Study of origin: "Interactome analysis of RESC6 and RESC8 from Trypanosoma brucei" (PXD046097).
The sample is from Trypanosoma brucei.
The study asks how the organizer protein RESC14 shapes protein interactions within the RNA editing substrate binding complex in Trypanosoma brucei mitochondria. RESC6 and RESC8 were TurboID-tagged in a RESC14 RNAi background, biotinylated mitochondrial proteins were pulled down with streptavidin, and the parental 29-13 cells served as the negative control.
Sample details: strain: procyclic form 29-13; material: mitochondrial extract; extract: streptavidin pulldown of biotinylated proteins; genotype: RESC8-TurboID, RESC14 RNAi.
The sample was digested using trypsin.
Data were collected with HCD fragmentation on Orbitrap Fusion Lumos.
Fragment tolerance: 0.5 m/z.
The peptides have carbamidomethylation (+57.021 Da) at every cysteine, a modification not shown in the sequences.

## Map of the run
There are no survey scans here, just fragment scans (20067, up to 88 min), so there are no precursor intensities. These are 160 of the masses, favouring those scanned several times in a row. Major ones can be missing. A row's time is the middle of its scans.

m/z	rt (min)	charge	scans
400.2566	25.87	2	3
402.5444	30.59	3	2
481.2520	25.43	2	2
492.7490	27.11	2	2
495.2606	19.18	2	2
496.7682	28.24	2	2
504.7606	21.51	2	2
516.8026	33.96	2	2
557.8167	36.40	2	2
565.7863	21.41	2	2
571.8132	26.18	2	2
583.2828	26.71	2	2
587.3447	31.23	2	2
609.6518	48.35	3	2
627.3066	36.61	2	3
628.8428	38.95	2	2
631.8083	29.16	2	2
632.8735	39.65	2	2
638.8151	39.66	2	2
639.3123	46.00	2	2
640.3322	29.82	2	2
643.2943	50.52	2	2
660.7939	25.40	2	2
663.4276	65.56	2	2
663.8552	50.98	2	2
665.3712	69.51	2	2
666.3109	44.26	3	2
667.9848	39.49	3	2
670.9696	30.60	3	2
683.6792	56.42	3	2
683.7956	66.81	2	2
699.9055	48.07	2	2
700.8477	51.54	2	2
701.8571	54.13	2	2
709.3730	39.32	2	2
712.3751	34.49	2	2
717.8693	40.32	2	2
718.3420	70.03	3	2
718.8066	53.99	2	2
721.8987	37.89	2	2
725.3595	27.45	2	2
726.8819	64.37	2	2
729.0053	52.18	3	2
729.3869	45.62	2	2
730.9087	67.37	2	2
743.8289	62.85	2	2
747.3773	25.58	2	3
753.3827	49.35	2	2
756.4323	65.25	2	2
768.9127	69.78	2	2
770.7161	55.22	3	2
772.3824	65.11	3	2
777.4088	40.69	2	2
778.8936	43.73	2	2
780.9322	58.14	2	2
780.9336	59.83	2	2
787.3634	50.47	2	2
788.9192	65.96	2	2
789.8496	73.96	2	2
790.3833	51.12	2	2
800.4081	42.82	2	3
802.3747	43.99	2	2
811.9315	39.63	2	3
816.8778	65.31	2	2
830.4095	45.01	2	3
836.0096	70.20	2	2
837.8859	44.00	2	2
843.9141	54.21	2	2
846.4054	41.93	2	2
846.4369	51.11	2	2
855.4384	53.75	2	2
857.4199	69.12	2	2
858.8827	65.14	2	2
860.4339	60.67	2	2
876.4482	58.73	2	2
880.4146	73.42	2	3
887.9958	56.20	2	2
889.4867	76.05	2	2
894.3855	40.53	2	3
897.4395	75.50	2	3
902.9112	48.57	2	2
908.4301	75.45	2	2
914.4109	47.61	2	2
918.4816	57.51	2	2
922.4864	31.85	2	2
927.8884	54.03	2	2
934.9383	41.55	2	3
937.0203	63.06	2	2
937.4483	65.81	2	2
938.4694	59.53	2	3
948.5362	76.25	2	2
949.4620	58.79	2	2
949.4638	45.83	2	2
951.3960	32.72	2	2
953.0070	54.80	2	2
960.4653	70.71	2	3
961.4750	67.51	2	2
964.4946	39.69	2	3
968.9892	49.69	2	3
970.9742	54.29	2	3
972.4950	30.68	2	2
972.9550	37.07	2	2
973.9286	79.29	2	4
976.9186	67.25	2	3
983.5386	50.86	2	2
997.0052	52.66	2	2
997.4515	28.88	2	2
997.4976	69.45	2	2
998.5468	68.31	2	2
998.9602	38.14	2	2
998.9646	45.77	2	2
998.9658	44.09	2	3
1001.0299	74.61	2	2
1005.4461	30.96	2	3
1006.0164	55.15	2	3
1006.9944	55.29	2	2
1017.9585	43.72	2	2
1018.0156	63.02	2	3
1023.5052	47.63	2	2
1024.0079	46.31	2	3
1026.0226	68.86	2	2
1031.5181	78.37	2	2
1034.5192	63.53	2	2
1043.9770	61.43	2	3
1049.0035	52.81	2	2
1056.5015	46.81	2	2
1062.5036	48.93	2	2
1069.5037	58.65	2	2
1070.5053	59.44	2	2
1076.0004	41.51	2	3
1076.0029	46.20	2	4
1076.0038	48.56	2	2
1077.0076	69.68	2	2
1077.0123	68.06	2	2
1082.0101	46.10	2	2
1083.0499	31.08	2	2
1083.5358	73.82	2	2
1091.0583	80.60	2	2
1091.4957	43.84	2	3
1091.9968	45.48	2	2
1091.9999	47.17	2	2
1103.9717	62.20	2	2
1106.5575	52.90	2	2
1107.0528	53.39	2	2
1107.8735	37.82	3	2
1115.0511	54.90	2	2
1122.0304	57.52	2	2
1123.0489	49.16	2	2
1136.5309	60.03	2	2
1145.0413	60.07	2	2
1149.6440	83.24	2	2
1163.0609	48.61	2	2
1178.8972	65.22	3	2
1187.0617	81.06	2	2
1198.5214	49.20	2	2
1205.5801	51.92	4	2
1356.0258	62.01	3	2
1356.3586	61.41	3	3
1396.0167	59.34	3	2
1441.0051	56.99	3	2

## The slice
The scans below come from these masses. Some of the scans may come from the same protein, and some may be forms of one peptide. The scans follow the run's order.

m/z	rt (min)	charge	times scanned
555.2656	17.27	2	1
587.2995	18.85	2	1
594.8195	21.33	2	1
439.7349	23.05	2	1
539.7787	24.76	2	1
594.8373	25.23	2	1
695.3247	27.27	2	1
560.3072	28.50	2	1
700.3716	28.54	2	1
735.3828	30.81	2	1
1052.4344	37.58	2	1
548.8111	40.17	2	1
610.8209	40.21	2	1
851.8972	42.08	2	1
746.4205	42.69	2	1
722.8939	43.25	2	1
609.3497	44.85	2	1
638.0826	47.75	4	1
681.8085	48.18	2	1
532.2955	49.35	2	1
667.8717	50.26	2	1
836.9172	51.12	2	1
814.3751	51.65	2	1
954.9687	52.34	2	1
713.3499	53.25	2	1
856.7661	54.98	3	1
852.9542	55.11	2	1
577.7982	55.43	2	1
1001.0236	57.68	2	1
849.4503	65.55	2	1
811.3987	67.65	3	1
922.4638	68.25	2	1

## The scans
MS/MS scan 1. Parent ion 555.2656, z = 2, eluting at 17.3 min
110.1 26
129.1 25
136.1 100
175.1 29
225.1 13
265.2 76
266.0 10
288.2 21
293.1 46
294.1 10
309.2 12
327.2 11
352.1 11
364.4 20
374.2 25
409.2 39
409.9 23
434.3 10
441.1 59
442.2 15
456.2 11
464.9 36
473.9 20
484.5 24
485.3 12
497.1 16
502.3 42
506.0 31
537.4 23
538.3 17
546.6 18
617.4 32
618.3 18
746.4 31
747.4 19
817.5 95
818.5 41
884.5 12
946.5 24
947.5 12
Best match: YEAEDKAQR
Probability: 99%
From: a variant or close relative of Heat shock 70 kDa protein 4 (P11145)
Peak assignments: y1 at 175.1 | y3 at 374.2 | y4 at 502.3 | y5 at 617.4 | y5 2+ at 309.2 | y6 at 746.4 | y7 at 817.5 | y7 2+ at 409.2 | y8 at 946.5 | y8 2+ at 473.9 | b2 at 293.1 | a2 at 265.2 | precursor-H2O 2+ at 546.6 | y6 isotope at 747.4 | y7 isotope at 818.5 | y8 isotope at 947.5

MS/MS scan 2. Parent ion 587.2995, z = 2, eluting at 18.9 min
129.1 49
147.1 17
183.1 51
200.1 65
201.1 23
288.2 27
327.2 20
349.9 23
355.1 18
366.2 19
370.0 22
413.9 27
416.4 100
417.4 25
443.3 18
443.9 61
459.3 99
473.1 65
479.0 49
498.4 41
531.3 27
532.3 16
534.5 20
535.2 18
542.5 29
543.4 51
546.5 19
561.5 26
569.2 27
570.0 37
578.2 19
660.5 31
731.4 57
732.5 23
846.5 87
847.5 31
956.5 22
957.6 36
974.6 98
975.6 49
Best match: AQQDAEDIRK
Probability: 99%
From: Dynein regulatory complex subunit 3 (Tb06.30P15.410, Q586H5)
Peak assignments: y1 at 147.1 | y3 at 416.4 | y4 at 531.3 | y5 at 660.5 | y6 at 731.4 | y6 2+ at 366.2 | y7 at 846.5 | y8 at 974.6 | b2 at 200.1 | b4 at 443.3 | y1-H2O at 129.1 | y8-H2O at 956.5 | b2-NH3 at 183.1 | precursor-H2O 2+ at 578.2 | y3 isotope at 417.4 | y6 isotope at 732.5 | y7 isotope at 847.5 | y8 isotope at 975.6

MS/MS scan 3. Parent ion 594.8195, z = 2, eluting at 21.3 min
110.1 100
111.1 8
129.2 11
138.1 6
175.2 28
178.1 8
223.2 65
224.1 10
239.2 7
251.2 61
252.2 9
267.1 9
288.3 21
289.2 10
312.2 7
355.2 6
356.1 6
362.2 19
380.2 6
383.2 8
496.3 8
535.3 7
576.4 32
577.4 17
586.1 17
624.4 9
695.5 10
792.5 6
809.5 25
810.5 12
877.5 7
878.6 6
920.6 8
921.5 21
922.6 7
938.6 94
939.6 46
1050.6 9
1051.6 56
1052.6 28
Best match: HLENAQLAHR
Probability: 99%
From: Uncharacterized protein (Tb05.27M3.50, Q57Z84)
Peak assignments: y1 at 175.2 | y2 at 312.2 | y3 at 383.2 | y4 at 496.3 | y5 at 624.4 | y6 at 695.5 | y7 at 809.5 | y8 at 938.6 | y9 at 1051.6 | b2 at 251.2 | b3 at 380.2 | b8 at 877.5 | y7-NH3 at 792.5 | y8-H2O at 920.6 | y8-NH3 at 921.5 | b3-H2O at 362.2 | a2 at 223.2 | precursor-H2O 2+ at 586.1 | y7 isotope at 810.5 | y8-NH3 isotope at 922.6 | y8 isotope at 939.6 | y9 isotope at 1052.6

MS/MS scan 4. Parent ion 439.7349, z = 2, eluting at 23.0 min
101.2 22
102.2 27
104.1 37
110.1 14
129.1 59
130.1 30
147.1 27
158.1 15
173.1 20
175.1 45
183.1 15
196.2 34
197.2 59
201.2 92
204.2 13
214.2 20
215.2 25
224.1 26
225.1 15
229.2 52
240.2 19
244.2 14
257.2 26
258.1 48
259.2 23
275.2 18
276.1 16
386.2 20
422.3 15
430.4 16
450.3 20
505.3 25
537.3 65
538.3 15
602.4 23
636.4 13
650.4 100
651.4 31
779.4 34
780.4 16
Best match: VELSSSTR
Probability: 95%
From: ATP-dependent zinc metallopeptidase, putative (Tb04.1D20.320, Q57Y25)
Peak assignments: y1 at 175.1 | y2 at 276.1 | y4 at 450.3 | y5 at 537.3 | y6 at 650.4 | y7 at 779.4 | b2 at 229.2 | y1-NH3 at 158.1 | y2-H2O at 258.1 | a2 at 201.2 | y5 isotope at 538.3 | y6 isotope at 651.4 | y7 isotope at 780.4

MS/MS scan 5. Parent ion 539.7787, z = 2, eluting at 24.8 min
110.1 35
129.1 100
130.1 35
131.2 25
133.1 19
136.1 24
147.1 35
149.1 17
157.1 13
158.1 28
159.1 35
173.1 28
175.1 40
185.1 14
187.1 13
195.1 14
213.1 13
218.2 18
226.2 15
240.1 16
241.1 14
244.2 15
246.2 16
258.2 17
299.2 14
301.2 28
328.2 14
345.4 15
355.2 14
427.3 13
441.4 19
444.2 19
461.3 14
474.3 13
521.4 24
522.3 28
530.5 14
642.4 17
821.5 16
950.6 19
Best match: KEEMETLAK
Probability: 99%
From: ATP-dependent zinc metallopeptidase, putative (Tb04.1D20.320, Q57Y25)
Peak assignments: y1 at 147.1 | y2 at 218.2 | y7 at 821.5 | y8 at 950.6 | b2 at 258.2 | y1-H2O at 129.1 | b2-H2O at 240.1

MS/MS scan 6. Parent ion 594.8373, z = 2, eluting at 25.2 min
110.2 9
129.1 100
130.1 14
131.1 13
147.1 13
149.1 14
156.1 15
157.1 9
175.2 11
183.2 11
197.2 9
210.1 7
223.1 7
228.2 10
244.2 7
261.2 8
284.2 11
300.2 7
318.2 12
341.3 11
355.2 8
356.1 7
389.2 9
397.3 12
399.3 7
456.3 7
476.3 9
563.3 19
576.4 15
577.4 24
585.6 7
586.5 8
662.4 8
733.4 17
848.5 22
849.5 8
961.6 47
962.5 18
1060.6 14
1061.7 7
Best match: KVLDAVSSAGNK
Probability: 99%
From: Uncharacterized protein (25N14.160, Q586K1)
Peak assignments: y1 at 147.1 | y2 at 261.2 | y3 at 318.2 | y4 at 389.2 | y5 at 476.3 | y6 at 563.3 | y7 at 662.4 | y8 at 733.4 | y9 at 848.5 | y10 at 961.6 | y11 at 1060.6 | b2 at 228.2 | b3 at 341.3 | b4 at 456.3 | y1-H2O at 129.1 | y2-NH3 at 244.2 | y3-H2O at 300.2 | b2-H2O at 210.1 | y9 isotope at 849.5 | y10 isotope at 962.5 | y11 isotope at 1061.7

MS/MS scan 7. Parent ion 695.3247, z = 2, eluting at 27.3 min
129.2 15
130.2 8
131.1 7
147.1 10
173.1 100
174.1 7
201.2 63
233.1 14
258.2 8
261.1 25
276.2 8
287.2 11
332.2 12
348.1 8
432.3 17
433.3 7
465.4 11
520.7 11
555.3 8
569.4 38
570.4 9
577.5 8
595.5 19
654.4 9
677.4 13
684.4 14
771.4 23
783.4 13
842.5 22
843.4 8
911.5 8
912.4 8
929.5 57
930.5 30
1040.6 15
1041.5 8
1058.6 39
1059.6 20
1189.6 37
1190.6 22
Best match: SLMESASDHGVEK
Probability: 99%
From: oxoglutarate dehydrogenase (succinyl-transferring) (Tb11.01.1740, Q383T1)
Peak assignments: y1 at 147.1 | y2 at 276.2 | y4 at 432.3 | y5 at 569.4 | y6 at 684.4 | y7 at 771.4 | y8 at 842.5 | y9 at 929.5 | y9 2+ at 465.4 | y10 at 1058.6 | y11 at 1189.6 | y11 2+ at 595.5 | b2 at 201.2 | b3 at 332.2 | y1-H2O at 129.2 | y2-H2O at 258.2 | y9-H2O at 911.5 | y9-NH3 at 912.4 | y10-H2O at 1040.6 | a2 at 173.1 | y5 isotope at 570.4 | y8 isotope at 843.4 | y9 isotope at 930.5 | y10 isotope at 1059.6 | y11 isotope at 1190.6

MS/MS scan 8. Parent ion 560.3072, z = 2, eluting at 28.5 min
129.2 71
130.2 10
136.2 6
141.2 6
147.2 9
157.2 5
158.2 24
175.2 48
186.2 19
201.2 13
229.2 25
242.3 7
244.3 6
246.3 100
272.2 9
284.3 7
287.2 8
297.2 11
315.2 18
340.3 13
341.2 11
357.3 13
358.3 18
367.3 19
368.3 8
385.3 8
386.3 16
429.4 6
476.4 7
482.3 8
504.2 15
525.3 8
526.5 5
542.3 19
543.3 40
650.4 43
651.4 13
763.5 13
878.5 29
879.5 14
Best match: LKDLPADGYK
Probability: 99%
From: glucose-6-phosphate 1-epimerase (Tb04.2L9.540, Q581U5)
Peak assignments: y1 at 147.2 | y3 at 367.3 | y4 at 482.3 | y6 at 650.4 | y7 at 763.5 | y8 at 878.5 | b2 at 242.3 | b3 at 357.3 | b5 2+ at 284.3 | y1-H2O at 129.2 | b3-NH3 at 340.3 | imm Y at 136.2 | y6 isotope at 651.4 | y8 isotope at 879.5

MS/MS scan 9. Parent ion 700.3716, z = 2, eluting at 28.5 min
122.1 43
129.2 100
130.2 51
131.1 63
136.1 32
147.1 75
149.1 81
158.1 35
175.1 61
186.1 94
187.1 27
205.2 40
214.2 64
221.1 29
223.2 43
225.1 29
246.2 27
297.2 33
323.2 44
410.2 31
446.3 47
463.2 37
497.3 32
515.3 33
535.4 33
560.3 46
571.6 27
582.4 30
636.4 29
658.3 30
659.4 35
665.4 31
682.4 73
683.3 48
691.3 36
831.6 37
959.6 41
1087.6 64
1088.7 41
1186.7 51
Best match: NVVQQQQESLAR
Probability: 99%
From: Chaperone protein DNAJ, putative (Tb10.70.0170, Q38AU5)
Peak assignments: y1 at 175.1 | y2 at 246.2 | y4 at 446.3 | y7 at 831.6 | y8 at 959.6 | y9 at 1087.6 | y10 at 1186.7 | b2 at 214.2 | a2 at 186.1 | precursor-H2O 2+ at 691.3 | y9 isotope at 1088.7

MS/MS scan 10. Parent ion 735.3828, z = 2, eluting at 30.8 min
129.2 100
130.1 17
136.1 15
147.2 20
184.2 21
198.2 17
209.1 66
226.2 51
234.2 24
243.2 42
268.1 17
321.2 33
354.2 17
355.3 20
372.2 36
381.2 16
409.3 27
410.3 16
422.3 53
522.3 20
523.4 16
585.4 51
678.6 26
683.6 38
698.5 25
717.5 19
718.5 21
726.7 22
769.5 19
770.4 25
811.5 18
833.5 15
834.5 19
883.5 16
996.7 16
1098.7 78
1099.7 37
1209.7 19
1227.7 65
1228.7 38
Best match: NKEGTELLYTSSK
Probability: 99%
From: glucose-6-phosphate 1-epimerase (Tb04.2L9.540, Q581U5)
Peak assignments: y1 at 147.2 | y2 at 234.2 | y3 at 321.2 | y4 at 422.3 | y5 at 585.4 | y6 at 698.5 | y7 at 811.5 | y10 at 1098.7 | y11 at 1227.7 | y12 2+ at 678.6 | b2 at 243.2 | b3 at 372.2 | y1-H2O at 129.2 | y11-H2O at 1209.7 | b2-NH3 at 226.2 | b3-H2O at 354.2 | b3-NH3 at 355.3 | precursor-H2O 2+ at 726.7 | imm Y at 136.1 | y10 isotope at 1099.7 | y11 isotope at 1228.7

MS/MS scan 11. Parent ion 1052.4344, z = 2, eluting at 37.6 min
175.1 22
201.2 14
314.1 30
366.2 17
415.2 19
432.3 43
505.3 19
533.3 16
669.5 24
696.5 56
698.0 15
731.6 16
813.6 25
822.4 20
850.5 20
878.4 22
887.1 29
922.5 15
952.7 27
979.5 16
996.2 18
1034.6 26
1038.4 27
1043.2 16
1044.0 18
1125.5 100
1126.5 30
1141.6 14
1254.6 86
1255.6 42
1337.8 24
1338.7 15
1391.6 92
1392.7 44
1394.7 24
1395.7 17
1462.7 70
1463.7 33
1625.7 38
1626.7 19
Best match: LSMFYAHESCGQCTPCR
Probability: 99%
From: NADH dehydrogenase [ubiquinone] flavoprotein 1, mitochondrial (Tb05.29K2.470, Q57VW8)
Peak assignments: y1 at 175.1 | y3 at 432.3 | y4 at 533.3 | y7 at 878.4 | y8 at 1038.4 | y9 at 1125.5 | y10 at 1254.6 | y11 at 1391.6 | y11 2+ at 696.5 | y12 at 1462.7 | y13 at 1625.7 | y13 2+ at 813.6 | y14 2+ at 887.1 | y15 2+ at 952.7 | y16 2+ at 996.2 | b2 at 201.2 | b7 at 850.5 | b8 at 979.5 | y3-NH3 at 415.2 | b3-H2O at 314.1 | b12-NH3 at 1394.7 | a7 at 822.4 | precursor-H2O 2+ at 1043.2 | y9 isotope at 1126.5 | y10 isotope at 1255.6 | y11 isotope at 1392.7 | b12-NH3 isotope at 1395.7 | y12 isotope at 1463.7 | y13 isotope at 1626.7

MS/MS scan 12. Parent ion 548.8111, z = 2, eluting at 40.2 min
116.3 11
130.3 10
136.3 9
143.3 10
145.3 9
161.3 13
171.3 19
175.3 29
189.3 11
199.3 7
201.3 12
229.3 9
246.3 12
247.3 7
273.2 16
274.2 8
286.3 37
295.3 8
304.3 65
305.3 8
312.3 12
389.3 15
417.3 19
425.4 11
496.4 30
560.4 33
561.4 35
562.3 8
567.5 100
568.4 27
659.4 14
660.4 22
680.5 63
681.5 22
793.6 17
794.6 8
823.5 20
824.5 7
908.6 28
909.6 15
Best match: STDLIAAIHR
Probability: 99%
From: NADH dehydrogenase [ubiquinone] flavoprotein 1, mitochondrial (Tb05.29K2.470, Q57VW8)
Peak assignments: y1 at 175.3 | y2 at 312.3 | y3 at 425.4 | y4 at 496.4 | y5 at 567.5 | y6 at 680.5 | y7 at 793.6 | y8 at 908.6 | b2 at 189.3 | b3 at 304.3 | b4 at 417.3 | y2-NH3 at 295.3 | b2-H2O at 171.3 | b3-H2O at 286.3 | a2 at 161.3 | a4 at 389.3 | y5 isotope at 568.4 | y6 isotope at 681.5 | y7 isotope at 794.6 | y8 isotope at 909.6

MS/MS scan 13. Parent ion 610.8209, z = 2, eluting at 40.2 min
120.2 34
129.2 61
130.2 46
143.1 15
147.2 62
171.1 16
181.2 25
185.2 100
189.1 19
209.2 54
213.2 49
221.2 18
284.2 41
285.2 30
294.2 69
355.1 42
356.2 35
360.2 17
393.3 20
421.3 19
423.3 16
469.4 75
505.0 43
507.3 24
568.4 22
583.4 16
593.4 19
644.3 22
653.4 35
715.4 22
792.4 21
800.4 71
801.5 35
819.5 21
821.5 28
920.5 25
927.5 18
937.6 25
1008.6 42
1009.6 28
Best match: LVAHFTEEFK
Probability: 99%
From: Heat shock 70 kDa protein 4 (P11145)
Peak assignments: y1 at 147.2 | y2 at 294.2 | y3 at 423.3 | y5 at 653.4 | y6 at 800.4 | y7 at 937.6 | y7 2+ at 469.4 | y8 at 1008.6 | y8 2+ at 505.0 | b2 at 213.2 | b3 at 284.2 | b4 at 421.3 | b5 at 568.4 | b8 at 927.5 | y1-H2O at 129.2 | y7-NH3 at 920.5 | a2 at 185.2 | a4 at 393.3 | imm F at 120.2 | y6 isotope at 801.5 | y8 isotope at 1009.6

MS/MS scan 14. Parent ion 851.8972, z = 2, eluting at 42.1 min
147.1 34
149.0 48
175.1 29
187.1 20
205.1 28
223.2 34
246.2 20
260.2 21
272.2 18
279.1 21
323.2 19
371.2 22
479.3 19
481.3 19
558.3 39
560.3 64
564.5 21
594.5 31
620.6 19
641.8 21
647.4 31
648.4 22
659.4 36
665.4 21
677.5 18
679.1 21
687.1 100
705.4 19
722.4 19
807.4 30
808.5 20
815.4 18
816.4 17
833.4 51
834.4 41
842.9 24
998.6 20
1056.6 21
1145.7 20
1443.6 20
Best match: [Acetyl]-SSGFHFHDVSNDAIK
Probability: 99%
From: Uncharacterized protein (Tb05.27M3.50, Q57Z84)
Peak assignments: y1 at 147.1 | y2 at 260.2 | y5 at 560.3 | y6 at 647.4 | y9 at 998.6 | y10 at 1145.7 | y11 2+ at 641.8 | b5 at 558.3 | b6 at 705.4 | b8 2+ at 479.3 | b9 at 1056.6 | b12 2+ at 687.1 | b13 at 1443.6 | b13 2+ at 722.4 | y10-H2O 2+ at 564.5 | a3 at 246.2 | precursor-H2O 2+ at 842.9

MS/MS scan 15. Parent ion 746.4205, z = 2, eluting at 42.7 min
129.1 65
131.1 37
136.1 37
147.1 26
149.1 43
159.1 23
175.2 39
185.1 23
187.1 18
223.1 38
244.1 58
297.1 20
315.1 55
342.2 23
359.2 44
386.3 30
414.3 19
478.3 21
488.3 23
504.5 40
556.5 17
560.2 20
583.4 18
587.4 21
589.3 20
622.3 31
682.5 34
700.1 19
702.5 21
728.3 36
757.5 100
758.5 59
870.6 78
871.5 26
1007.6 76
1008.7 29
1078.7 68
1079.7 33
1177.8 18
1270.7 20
Best match: SGVAVAHLGIVEPSR
Probability: 99%
From: V-type proton ATPase proteolipid subunit (Tb08.26N11.630, D6XKU7)
Peak assignments: y1 at 175.2 | y3 at 359.2 | y4 at 488.3 | y5 at 587.4 | y7 at 757.5 | y8 at 870.6 | y9 at 1007.6 | y9 2+ at 504.5 | y10 at 1078.7 | y11 at 1177.8 | y11 2+ at 589.3 | b3 at 244.1 | b4 at 315.1 | b5 at 414.3 | b7 at 622.3 | y3-NH3 at 342.2 | b4-H2O at 297.1 | a5 at 386.3 | y7 isotope at 758.5 | y8 isotope at 871.5 | y9 isotope at 1008.7 | y10 isotope at 1079.7

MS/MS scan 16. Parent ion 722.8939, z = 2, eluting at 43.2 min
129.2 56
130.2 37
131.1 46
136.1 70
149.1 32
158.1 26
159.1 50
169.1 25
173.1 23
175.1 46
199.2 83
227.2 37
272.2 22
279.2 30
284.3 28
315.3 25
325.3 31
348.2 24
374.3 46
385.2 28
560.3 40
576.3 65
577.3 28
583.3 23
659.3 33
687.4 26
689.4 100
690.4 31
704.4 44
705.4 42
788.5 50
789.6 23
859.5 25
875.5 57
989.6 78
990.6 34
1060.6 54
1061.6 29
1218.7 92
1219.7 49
Best match: LLGTANSVLSDQAR
Probability: 99%
From: Chaperone protein DNAJ, putative (Tb10.70.0170, Q38AU5)
Peak assignments: y1 at 175.1 | y3 at 374.3 | y5 at 576.3 | y6 at 689.4 | y7 at 788.5 | y8 at 875.5 | y9 at 989.6 | y10 at 1060.6 | y12 at 1218.7 | b2 at 227.2 | b3 at 284.3 | b4 at 385.2 | y1-NH3 at 158.1 | a2 at 199.2 | y5 isotope at 577.3 | y6 isotope at 690.4 | y7 isotope at 789.6 | y9 isotope at 990.6 | y10 isotope at 1061.6 | y12 isotope at 1219.7

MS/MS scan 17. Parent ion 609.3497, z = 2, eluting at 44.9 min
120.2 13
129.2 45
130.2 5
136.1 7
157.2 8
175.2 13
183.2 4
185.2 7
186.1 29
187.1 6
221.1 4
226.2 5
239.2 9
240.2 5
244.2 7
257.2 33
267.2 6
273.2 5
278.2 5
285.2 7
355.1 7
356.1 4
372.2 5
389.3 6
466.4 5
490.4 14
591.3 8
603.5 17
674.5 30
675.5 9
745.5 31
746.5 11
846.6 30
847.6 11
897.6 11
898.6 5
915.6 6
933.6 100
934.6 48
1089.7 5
Best match: GAGVSTAALTTLR
Probability: 99%
From: Uncharacterized protein (25N14.160, Q586K1)
Peak assignments: y1 at 175.2 | y3 at 389.3 | y4 at 490.4 | y5 at 603.5 | y6 at 674.5 | y7 at 745.5 | y8 at 846.6 | y9 at 933.6 | y11 at 1089.7 | b2 at 129.2 | b3 at 186.1 | b4 at 285.2 | y1-H2O at 157.2 | y9-H2O at 915.6 | b4-H2O at 267.2 | a4 at 257.2 | y6 isotope at 675.5 | y7 isotope at 746.5 | y8 isotope at 847.6 | y9 isotope at 934.6

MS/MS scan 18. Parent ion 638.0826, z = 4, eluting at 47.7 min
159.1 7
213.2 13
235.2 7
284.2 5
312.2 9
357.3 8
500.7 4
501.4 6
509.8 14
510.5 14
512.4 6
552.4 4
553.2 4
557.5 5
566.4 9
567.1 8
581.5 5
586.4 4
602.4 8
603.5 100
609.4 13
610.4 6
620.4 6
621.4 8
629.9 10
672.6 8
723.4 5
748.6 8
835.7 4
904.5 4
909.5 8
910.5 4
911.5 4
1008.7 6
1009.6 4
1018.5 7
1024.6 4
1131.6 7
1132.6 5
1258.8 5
Best match: GHTVHVSGENLPDVVVWNPHVEK
Probability: 90%
From: glucose-6-phosphate 1-epimerase (Tb04.2L9.540, Q581U5)
Peak assignments: y4 at 512.4 | y5 at 609.4 | y6 at 723.4 | y7 at 909.5 | y8 at 1008.7 | b9 at 904.5 | b10 at 1018.5 | b10 2+ at 509.8 | b11 at 1131.6 | b11 2+ at 566.4 | b13 2+ at 672.6 | y3-H2O at 357.3 | b11-H2O 2+ at 557.5 | a6 at 603.5 | imm W at 159.1 | y5 isotope at 610.4 | y7 isotope at 910.5 | b11 isotope at 1132.6

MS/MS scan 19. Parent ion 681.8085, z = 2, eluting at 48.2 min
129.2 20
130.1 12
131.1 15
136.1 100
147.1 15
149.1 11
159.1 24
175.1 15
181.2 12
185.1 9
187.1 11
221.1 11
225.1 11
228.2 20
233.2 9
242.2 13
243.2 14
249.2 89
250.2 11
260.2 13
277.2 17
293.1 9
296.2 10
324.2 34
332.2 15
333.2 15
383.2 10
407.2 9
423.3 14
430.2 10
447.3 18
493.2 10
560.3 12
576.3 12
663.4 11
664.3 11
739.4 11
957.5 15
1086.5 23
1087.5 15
Best match: YIESMYENWK
Probability: 99%
From: oxoglutarate dehydrogenase (succinyl-transferring) (Tb11.01.1740, Q383T1)
Peak assignments: y1 at 147.1 | y2 at 333.2 | y3 at 447.3 | y4 at 576.3 | y5 at 739.4 | y7 at 957.5 | y8 at 1086.5 | b2 at 277.2 | b4 at 493.2 | y1-H2O at 129.2 | y3-NH3 at 430.2 | b2-NH3 at 260.2 | a2 at 249.2 | imm W at 159.1 | y8 isotope at 1087.5

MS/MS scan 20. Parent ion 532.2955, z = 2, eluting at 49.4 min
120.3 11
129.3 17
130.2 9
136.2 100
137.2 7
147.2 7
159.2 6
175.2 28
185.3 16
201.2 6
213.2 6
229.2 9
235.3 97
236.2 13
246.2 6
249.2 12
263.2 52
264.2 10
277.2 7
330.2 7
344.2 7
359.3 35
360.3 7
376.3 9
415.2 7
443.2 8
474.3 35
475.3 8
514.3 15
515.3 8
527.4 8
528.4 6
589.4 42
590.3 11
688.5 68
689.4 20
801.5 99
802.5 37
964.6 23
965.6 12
Best match: VYLVDDLAR
Probability: 99%
From: Pyruvate transporter 0 (M4HZ01)
Peak assignments: y1 at 175.2 | y2 at 246.2 | y3 at 359.3 | y4 at 474.3 | y5 at 589.4 | y6 at 688.5 | y7 at 801.5 | y8 at 964.6 | b2 at 263.2 | b3 at 376.3 | a2 at 235.3 | imm Y at 136.2 | y3 isotope at 360.3 | y6 isotope at 689.4 | y7 isotope at 802.5 | y8 isotope at 965.6

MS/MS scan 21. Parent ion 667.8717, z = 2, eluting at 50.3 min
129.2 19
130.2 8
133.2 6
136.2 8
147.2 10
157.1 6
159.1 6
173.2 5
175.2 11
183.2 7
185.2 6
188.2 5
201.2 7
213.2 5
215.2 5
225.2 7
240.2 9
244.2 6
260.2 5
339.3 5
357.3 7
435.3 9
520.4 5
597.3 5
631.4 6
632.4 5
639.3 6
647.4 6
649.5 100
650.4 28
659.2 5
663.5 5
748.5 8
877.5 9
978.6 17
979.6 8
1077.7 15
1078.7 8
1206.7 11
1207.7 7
Best match: KEVTEVVDFLR
Probability: 99%
From: ATP-dependent zinc metallopeptidase, putative (Tb04.1D20.320, Q57Y25)
Peak assignments: y1 at 175.2 | y3 at 435.3 | y5 at 649.5 | y6 at 748.5 | y7 at 877.5 | y8 at 978.6 | y9 at 1077.7 | y10 at 1206.7 | b3 at 357.3 | y1-H2O at 157.1 | y5-H2O at 631.4 | b2-H2O at 240.2 | b3-H2O at 339.3 | y5 isotope at 650.4 | y8 isotope at 979.6 | y9 isotope at 1078.7 | y10 isotope at 1207.7

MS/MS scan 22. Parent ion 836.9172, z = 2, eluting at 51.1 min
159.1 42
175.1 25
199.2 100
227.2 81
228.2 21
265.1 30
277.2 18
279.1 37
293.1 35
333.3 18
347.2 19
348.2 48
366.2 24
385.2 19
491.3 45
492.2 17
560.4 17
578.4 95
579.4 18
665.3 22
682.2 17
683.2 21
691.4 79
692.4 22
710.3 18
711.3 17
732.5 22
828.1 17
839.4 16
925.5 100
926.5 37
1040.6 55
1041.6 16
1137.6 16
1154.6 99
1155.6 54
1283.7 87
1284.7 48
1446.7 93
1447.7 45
Best match: LLYENDSFLSGTSAR
Probability: 99%
From: oxoglutarate dehydrogenase (succinyl-transferring) (Tb11.01.1740, Q383T1)
Peak assignments: y1 at 175.1 | y3 at 333.3 | y5 at 491.3 | y6 at 578.4 | y7 at 691.4 | y9 at 925.5 | y10 at 1040.6 | y11 at 1154.6 | y12 at 1283.7 | y13 at 1446.7 | b2 at 227.2 | y6-H2O at 560.4 | y11-NH3 at 1137.6 | a2 at 199.2 | precursor-H2O 2+ at 828.1 | y5 isotope at 492.2 | y6 isotope at 579.4 | y7 isotope at 692.4 | y9 isotope at 926.5 | y10 isotope at 1041.6 | y11 isotope at 1155.6 | y12 isotope at 1284.7 | y13 isotope at 1447.7

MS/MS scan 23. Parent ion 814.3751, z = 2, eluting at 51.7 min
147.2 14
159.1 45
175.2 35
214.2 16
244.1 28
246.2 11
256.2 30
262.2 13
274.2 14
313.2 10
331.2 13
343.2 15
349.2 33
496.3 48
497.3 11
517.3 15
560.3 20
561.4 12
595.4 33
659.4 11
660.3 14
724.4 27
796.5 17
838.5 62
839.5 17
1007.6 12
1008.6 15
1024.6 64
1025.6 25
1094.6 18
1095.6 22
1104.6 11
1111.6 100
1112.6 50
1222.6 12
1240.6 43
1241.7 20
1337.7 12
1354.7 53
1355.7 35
Best match: SSVNESWNEVFSSR
Probability: 99%
From: oxoglutarate dehydrogenase (succinyl-transferring) (Tb11.01.1740, Q383T1)
Peak assignments: y2 at 262.2 | y3 at 349.2 | y4 at 496.3 | y5 at 595.4 | y6 at 724.4 | y7 at 838.5 | y8 at 1024.6 | y9 at 1111.6 | y10 at 1240.6 | y11 at 1354.7 | b3 at 274.2 | b5 at 517.3 | y2-H2O at 244.1 | y3-H2O at 331.2 | y8-NH3 at 1007.6 | y9-NH3 at 1094.6 | y10-H2O at 1222.6 | y11-NH3 at 1337.7 | b3-H2O at 256.2 | a2 at 147.2 | a3 at 246.2 | a10 at 1104.6 | y1 or b2 at 175.2 | imm W at 159.1 | y4 isotope at 497.3 | y7 isotope at 839.5 | y8 isotope at 1025.6 | y9 isotope at 1112.6 | y10 isotope at 1241.7 | y11 isotope at 1355.7

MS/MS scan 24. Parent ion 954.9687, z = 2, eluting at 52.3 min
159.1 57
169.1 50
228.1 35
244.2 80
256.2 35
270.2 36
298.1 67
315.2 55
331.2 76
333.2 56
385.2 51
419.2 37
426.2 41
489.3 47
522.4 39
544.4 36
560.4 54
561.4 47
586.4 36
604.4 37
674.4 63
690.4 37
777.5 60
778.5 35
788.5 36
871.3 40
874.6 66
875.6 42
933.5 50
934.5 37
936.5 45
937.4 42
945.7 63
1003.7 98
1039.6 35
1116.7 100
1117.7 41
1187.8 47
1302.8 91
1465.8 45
Best match: EADQYDALESLNAGTIAK
Probability: 99%
From: Dynein regulatory complex subunit 3 (Tb06.30P15.410, Q586H5)
Peak assignments: y3 at 331.2 | y5 at 489.3 | y6 at 560.4 | y7 at 674.4 | y9 at 874.6 | y10 at 1003.7 | y11 at 1116.7 | y12 at 1187.8 | y13 at 1302.8 | y14 at 1465.8 | b3-H2O at 298.1 | b4-H2O at 426.2 | precursor-H2O 2+ at 945.7 | y9 isotope at 875.6 | y11 isotope at 1117.7

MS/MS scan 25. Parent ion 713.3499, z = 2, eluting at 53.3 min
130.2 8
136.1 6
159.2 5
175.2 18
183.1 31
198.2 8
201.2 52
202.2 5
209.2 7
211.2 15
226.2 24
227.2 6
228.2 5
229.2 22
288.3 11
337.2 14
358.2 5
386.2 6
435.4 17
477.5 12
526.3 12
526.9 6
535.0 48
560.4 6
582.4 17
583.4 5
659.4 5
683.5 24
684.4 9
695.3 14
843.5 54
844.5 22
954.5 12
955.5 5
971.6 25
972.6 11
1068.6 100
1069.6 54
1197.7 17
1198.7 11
Best match: EVEPQCTFFLR
Probability: 99%
From: Uncharacterized protein (25N14.160, Q586K1)
Peak assignments: y1 at 175.2 | y2 at 288.3 | y3 at 435.4 | y4 at 582.4 | y5 at 683.5 | y6 at 843.5 | y7 at 971.6 | y8 at 1068.6 | y8 2+ at 535.0 | y9 at 1197.7 | b2 at 229.2 | b3 at 358.2 | b5 at 583.4 | b7 at 844.5 | y7-NH3 at 954.5 | y7-H2O 2+ at 477.5 | b2-H2O at 211.2 | a2 at 201.2 | y5 isotope at 684.4 | y7-NH3 isotope at 955.5 | y7 isotope at 972.6 | y8 isotope at 1069.6 | y9 isotope at 1198.7

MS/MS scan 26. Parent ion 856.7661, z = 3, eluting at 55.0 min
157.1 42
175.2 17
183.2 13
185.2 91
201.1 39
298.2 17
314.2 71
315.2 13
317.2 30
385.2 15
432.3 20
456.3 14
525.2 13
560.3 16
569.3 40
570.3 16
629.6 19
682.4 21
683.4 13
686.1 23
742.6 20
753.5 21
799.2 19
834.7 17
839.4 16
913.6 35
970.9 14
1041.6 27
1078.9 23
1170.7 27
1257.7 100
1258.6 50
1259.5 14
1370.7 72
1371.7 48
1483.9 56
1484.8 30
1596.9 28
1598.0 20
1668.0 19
Best match: LAEVSENSAALLLSEQCALHDAAR
Probability: 99%
From: Uncharacterized protein (25N14.160, Q586K1)
Peak assignments: y1 at 175.2 | y3 at 317.2 | y4 at 432.3 | y5 at 569.3 | y6 at 682.4 | y7 at 753.5 | y9 at 1041.6 | y10 at 1170.7 | y11 at 1257.7 | y12 at 1370.7 | y12 2+ at 686.1 | y13 at 1483.9 | y13 2+ at 742.6 | y14 at 1596.9 | y14 2+ at 799.2 | y15 at 1668.0 | y15 2+ at 834.7 | y18 2+ at 970.9 | y20 2+ at 1078.9 | b2 at 185.2 | b3 at 314.2 | y1-H2O or a2 at 157.1 | y11 2+ or b6 at 629.6 | y8 or y17 2+ at 913.6 | y5 isotope at 570.3 | y11 isotope at 1258.6 | y12 isotope at 1371.7 | y13 isotope at 1484.8 | y14 isotope at 1598.0

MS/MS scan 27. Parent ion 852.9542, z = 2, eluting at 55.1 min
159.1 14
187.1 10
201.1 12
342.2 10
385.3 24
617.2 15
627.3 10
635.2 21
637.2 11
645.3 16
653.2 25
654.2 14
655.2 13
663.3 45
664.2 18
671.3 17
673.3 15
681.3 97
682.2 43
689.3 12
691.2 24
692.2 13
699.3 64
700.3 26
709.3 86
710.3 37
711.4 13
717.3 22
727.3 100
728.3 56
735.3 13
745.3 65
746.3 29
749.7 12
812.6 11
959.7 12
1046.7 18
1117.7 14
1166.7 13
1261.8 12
Best match: EVTNGSASFTLNVPLR
Probability: 90%
From: glucose-6-phosphate 1-epimerase (Tb04.2L9.540, Q581U5)
Peak assignments: y3 at 385.3 | y7 at 812.6 | y8 at 959.7 | y9 at 1046.7 | y10 at 1117.7 | y12 at 1261.8 | a2 at 201.1

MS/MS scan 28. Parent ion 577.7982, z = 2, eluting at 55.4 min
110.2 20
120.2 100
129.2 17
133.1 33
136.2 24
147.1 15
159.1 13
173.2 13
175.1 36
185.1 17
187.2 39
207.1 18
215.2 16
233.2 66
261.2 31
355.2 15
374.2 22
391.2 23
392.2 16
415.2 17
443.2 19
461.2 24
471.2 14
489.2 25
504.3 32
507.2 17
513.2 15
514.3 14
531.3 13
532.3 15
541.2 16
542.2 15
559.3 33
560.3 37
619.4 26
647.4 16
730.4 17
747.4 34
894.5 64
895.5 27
Best match: FLFQDLSER
Probability: 95%
From: Mitochondrial carrier protein, putative (Tb10.61.0610, Q387U3)
Peak assignments: y1 at 175.1 | y3 at 391.2 | y4 at 504.3 | y5 at 619.4 | y6 at 747.4 | y7 at 894.5 | b2 at 261.2 | y6-NH3 at 730.4 | a2 at 233.2 | y3-NH3 or y6 2+ at 374.2 | y7 isotope at 895.5

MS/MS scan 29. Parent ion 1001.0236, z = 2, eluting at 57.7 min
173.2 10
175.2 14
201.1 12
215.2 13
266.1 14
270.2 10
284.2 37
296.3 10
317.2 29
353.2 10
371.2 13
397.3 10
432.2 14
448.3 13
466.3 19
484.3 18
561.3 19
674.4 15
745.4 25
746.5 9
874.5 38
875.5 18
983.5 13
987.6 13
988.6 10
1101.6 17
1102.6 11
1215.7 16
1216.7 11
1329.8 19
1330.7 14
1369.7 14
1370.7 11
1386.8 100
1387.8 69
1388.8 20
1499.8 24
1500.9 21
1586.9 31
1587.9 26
Best match: LTSLSIGNNNIEALEDAAR
Probability: 99%
From: Dynein regulatory complex subunit 3 (Tb06.30P15.410, Q586H5)
Peak assignments: y1 at 175.2 | y3 at 317.2 | y4 at 432.2 | y5 at 561.3 | y6 at 674.4 | y7 at 745.4 | y8 at 874.5 | y9 at 987.6 | y10 at 1101.6 | y11 at 1215.7 | y12 at 1329.8 | y13 at 1386.8 | y14 at 1499.8 | y15 at 1586.9 | b2 at 215.2 | y13-NH3 at 1369.7 | b3-H2O at 284.2 | b4-H2O at 397.3 | b5-H2O at 484.3 | y7 isotope at 746.5 | y8 isotope at 875.5 | y9 isotope at 988.6 | y10 isotope at 1102.6 | y11 isotope at 1216.7 | y12 isotope at 1330.7 | y13-NH3 isotope at 1370.7 | y13 isotope at 1387.8 | y14 isotope at 1500.9 | y15 isotope at 1587.9

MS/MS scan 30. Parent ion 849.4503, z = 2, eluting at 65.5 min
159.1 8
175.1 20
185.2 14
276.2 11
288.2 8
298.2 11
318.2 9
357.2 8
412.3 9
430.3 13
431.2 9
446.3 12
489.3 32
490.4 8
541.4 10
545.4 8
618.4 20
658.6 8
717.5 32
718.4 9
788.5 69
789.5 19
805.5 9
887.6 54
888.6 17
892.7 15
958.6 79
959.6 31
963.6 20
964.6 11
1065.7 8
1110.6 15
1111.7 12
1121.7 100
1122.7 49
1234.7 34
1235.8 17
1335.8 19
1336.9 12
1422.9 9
Best match: GAFSTLYAVAVEGGSIR
Probability: 99%
From: Uncharacterized protein (25N14.160, Q586K1)
Peak assignments: y1 at 175.1 | y2 at 288.2 | y5 at 489.3 | y6 at 618.4 | y7 at 717.5 | y8 at 788.5 | y9 at 887.6 | y10 at 958.6 | y11 at 1121.7 | y12 at 1234.7 | y13 at 1335.8 | y14 at 1422.9 | b3 at 276.2 | y3-H2O at 357.2 | b5-H2O at 446.3 | b10-H2O at 963.6 | y5 isotope at 490.4 | y7 isotope at 718.4 | y8 isotope at 789.5 | y9 isotope at 888.6 | y10 isotope at 959.6 | b10-H2O isotope at 964.6 | y11 isotope at 1122.7 | y12 isotope at 1235.8 | y13 isotope at 1336.9

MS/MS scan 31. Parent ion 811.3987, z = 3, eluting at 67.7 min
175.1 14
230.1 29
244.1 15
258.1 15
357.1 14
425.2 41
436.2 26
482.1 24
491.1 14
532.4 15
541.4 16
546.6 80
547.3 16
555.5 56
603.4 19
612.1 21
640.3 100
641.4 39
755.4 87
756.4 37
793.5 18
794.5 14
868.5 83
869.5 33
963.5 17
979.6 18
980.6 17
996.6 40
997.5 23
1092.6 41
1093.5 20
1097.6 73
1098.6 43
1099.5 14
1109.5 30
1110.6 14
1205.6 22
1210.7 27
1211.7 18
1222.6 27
Best match: QEQEHTLNELLTQLDGFSSSR
Probability: 99%
From: ATP-dependent zinc metallopeptidase, putative (Tb04.1D20.320, Q57Y25)
Peak assignments: y1 at 175.1 | y4 at 436.2 | y6 at 640.3 | y7 at 755.4 | y8 at 868.5 | y9 at 996.6 | y10 at 1097.6 | y11 at 1210.7 | b2 at 258.1 | b8 2+ at 491.1 | b9 at 1109.5 | b9 2+ at 555.5 | b10 at 1222.6 | b10 2+ at 612.1 | y2-H2O at 244.1 | y9-NH3 at 979.6 | b8-NH3 at 963.5 | b9-NH3 at 1092.6 | b10-NH3 at 1205.6 | a2 at 230.1 | y6 isotope at 641.4 | y7 isotope at 756.4 | y8 isotope at 869.5 | y9 isotope at 997.5 | b9-NH3 isotope at 1093.5 | y10 isotope at 1098.6 | b9 isotope at 1110.6 | y11 isotope at 1211.7

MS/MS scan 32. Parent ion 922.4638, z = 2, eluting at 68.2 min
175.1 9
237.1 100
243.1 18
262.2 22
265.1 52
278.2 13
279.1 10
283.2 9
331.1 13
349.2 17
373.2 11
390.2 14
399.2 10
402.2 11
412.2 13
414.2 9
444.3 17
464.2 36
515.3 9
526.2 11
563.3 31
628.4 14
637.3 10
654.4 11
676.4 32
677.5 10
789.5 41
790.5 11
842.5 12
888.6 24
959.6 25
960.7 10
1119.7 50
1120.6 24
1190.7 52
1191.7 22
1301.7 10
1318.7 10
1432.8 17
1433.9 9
Best match: TYFNQACAVLLVDAMK
Probability: 99%
From: glucose-6-phosphate 1-epimerase (Tb04.2L9.540, Q581U5)
Peak assignments: y2 at 278.2 | y3 at 349.2 | y4 at 464.2 | y5 at 563.3 | y6 at 676.4 | y7 at 789.5 | y8 at 888.6 | y9 at 959.6 | y10 at 1119.7 | y11 at 1190.7 | y12 at 1318.7 | y13 at 1432.8 | b2 at 265.1 | b3 at 412.2 | b4 at 526.2 | b5 at 654.4 | y12-NH3 at 1301.7 | b5-NH3 at 637.3 | a2 at 237.1 | y6 isotope at 677.5 | y9 isotope at 960.7 | y10 isotope at 1120.6 | y11 isotope at 1191.7 | y13 isotope at 1433.9

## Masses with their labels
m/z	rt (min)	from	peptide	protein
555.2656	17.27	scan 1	YEAEDKAQR	a variant or close relative of Heat shock 70 kDa protein 4 (P11145)
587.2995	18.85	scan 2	AQQDAEDIRK	Tb06.30P15.410
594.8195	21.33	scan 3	HLENAQLAHR	Tb05.27M3.50
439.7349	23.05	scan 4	VELSSSTR	Tb04.1D20.320
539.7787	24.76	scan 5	KEEMETLAK	Tb04.1D20.320
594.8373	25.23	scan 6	KVLDAVSSAGNK	25N14.160
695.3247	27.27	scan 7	SLMESASDHGVEK	oxoglutarate dehydrogenase (succinyl-transferring) (Q383T1)
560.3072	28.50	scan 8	LKDLPADGYK	Tb04.2L9.540
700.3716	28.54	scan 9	NVVQQQQESLAR	Chaperone protein DNAJ, putative (Q38AU5)
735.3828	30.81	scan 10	NKEGTELLYTSSK	Tb04.2L9.540
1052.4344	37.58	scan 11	LSMFYAHESCGQCTPCR	Tb05.29K2.470
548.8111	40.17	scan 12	STDLIAAIHR	Tb05.29K2.470
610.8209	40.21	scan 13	LVAHFTEEFK	Heat shock 70 kDa protein 4 (P11145)
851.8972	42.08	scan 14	[Acetyl]-SSGFHFHDVSNDAIK	Tb05.27M3.50
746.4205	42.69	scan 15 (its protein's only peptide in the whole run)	SGVAVAHLGIVEPSR	Tb08.26N11.630 (rests on one peptide)
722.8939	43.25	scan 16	LLGTANSVLSDQAR	Chaperone protein DNAJ, putative (Q38AU5)
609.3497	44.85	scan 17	GAGVSTAALTTLR	25N14.160
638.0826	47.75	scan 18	GHTVHVSGENLPDVVVWNPHVEK	Tb04.2L9.540
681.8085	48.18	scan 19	YIESMYENWK	oxoglutarate dehydrogenase (succinyl-transferring) (Q383T1)
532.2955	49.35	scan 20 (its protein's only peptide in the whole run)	VYLVDDLAR	Pyruvate transporter 0 (M4HZ01) (rests on one peptide)
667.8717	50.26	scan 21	KEVTEVVDFLR	Tb04.1D20.320
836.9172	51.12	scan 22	LLYENDSFLSGTSAR	oxoglutarate dehydrogenase (succinyl-transferring) (Q383T1)
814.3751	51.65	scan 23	SSVNESWNEVFSSR	oxoglutarate dehydrogenase (succinyl-transferring) (Q383T1)
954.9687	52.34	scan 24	EADQYDALESLNAGTIAK	Tb06.30P15.410
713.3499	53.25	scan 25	EVEPQCTFFLR	25N14.160
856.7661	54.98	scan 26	LAEVSENSAALLLSEQCALHDAAR	25N14.160
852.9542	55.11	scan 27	EVTNGSASFTLNVPLR	Tb04.2L9.540
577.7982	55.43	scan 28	FLFQDLSER	Mitochondrial carrier protein, putative (Q387U3)
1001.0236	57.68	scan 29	LTSLSIGNNNIEALEDAAR	Tb06.30P15.410
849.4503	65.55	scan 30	GAFSTLYAVAVEGGSIR	25N14.160
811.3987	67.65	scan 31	QEQEHTLNELLTQLDGFSSSR	Tb04.1D20.320
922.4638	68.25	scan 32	TYFNQACAVLLVDAMK	Tb04.2L9.540

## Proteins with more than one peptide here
- Scans 1 and 13: 2 peptides of Heat shock 70 kDa protein 4 (P11145) or of its close relatives.
- Scans 2, 24 and 29: 3 peptides of Dynein regulatory complex subunit 3 (Tb06.30P15.410, Q586H5). These scans cover residues 156-174, 249-258 and 401-418 of its 552 residues.
- Scans 3 and 14: 2 peptides of Uncharacterized protein (Tb05.27M3.50, Q57Z84). These scans cover residues 2-16 and 27-36 of its 101 residues.
- Scans 4, 5, 21 and 31: 4 peptides of ATP-dependent zinc metallopeptidase, putative (Tb04.1D20.320, Q57Y25). These scans cover residues 301-308, 320-330, 426-446 and 838-846 of its 877 residues.
- Scans 6, 17, 25, 26 and 30: 5 peptides of Uncharacterized protein (25N14.160, Q586K1). These scans cover residues 185-196, 578-601, 647-657, 694-706 and 833-849 of its 1039 residues.
- Scans 7, 19, 22 and 23: 4 peptides of oxoglutarate dehydrogenase (succinyl-transferring) (Tb11.01.1740, Q383T1). These scans cover residues 40-64, 68-81 and 291-303 of its 1005 residues.
- Scans 8, 10, 18, 27 and 32: 5 peptides of glucose-6-phosphate 1-epimerase (Tb04.2L9.540, Q581U5). These scans cover residues 30-42, 83-98, 206-244 and 248-257 of its 293 residues.
- Scans 9 and 16: 2 peptides of Chaperone protein DNAJ, putative (Tb10.70.0170, Q38AU5). These scans cover residues 62-75 and 230-241 of its 274 residues.
- Scans 11 and 12: 2 peptides of NADH dehydrogenase [ubiquinone] flavoprotein 1, mitochondrial (Tb05.29K2.470, Q57VW8). These scans cover residues 361-387 of its 496 residues.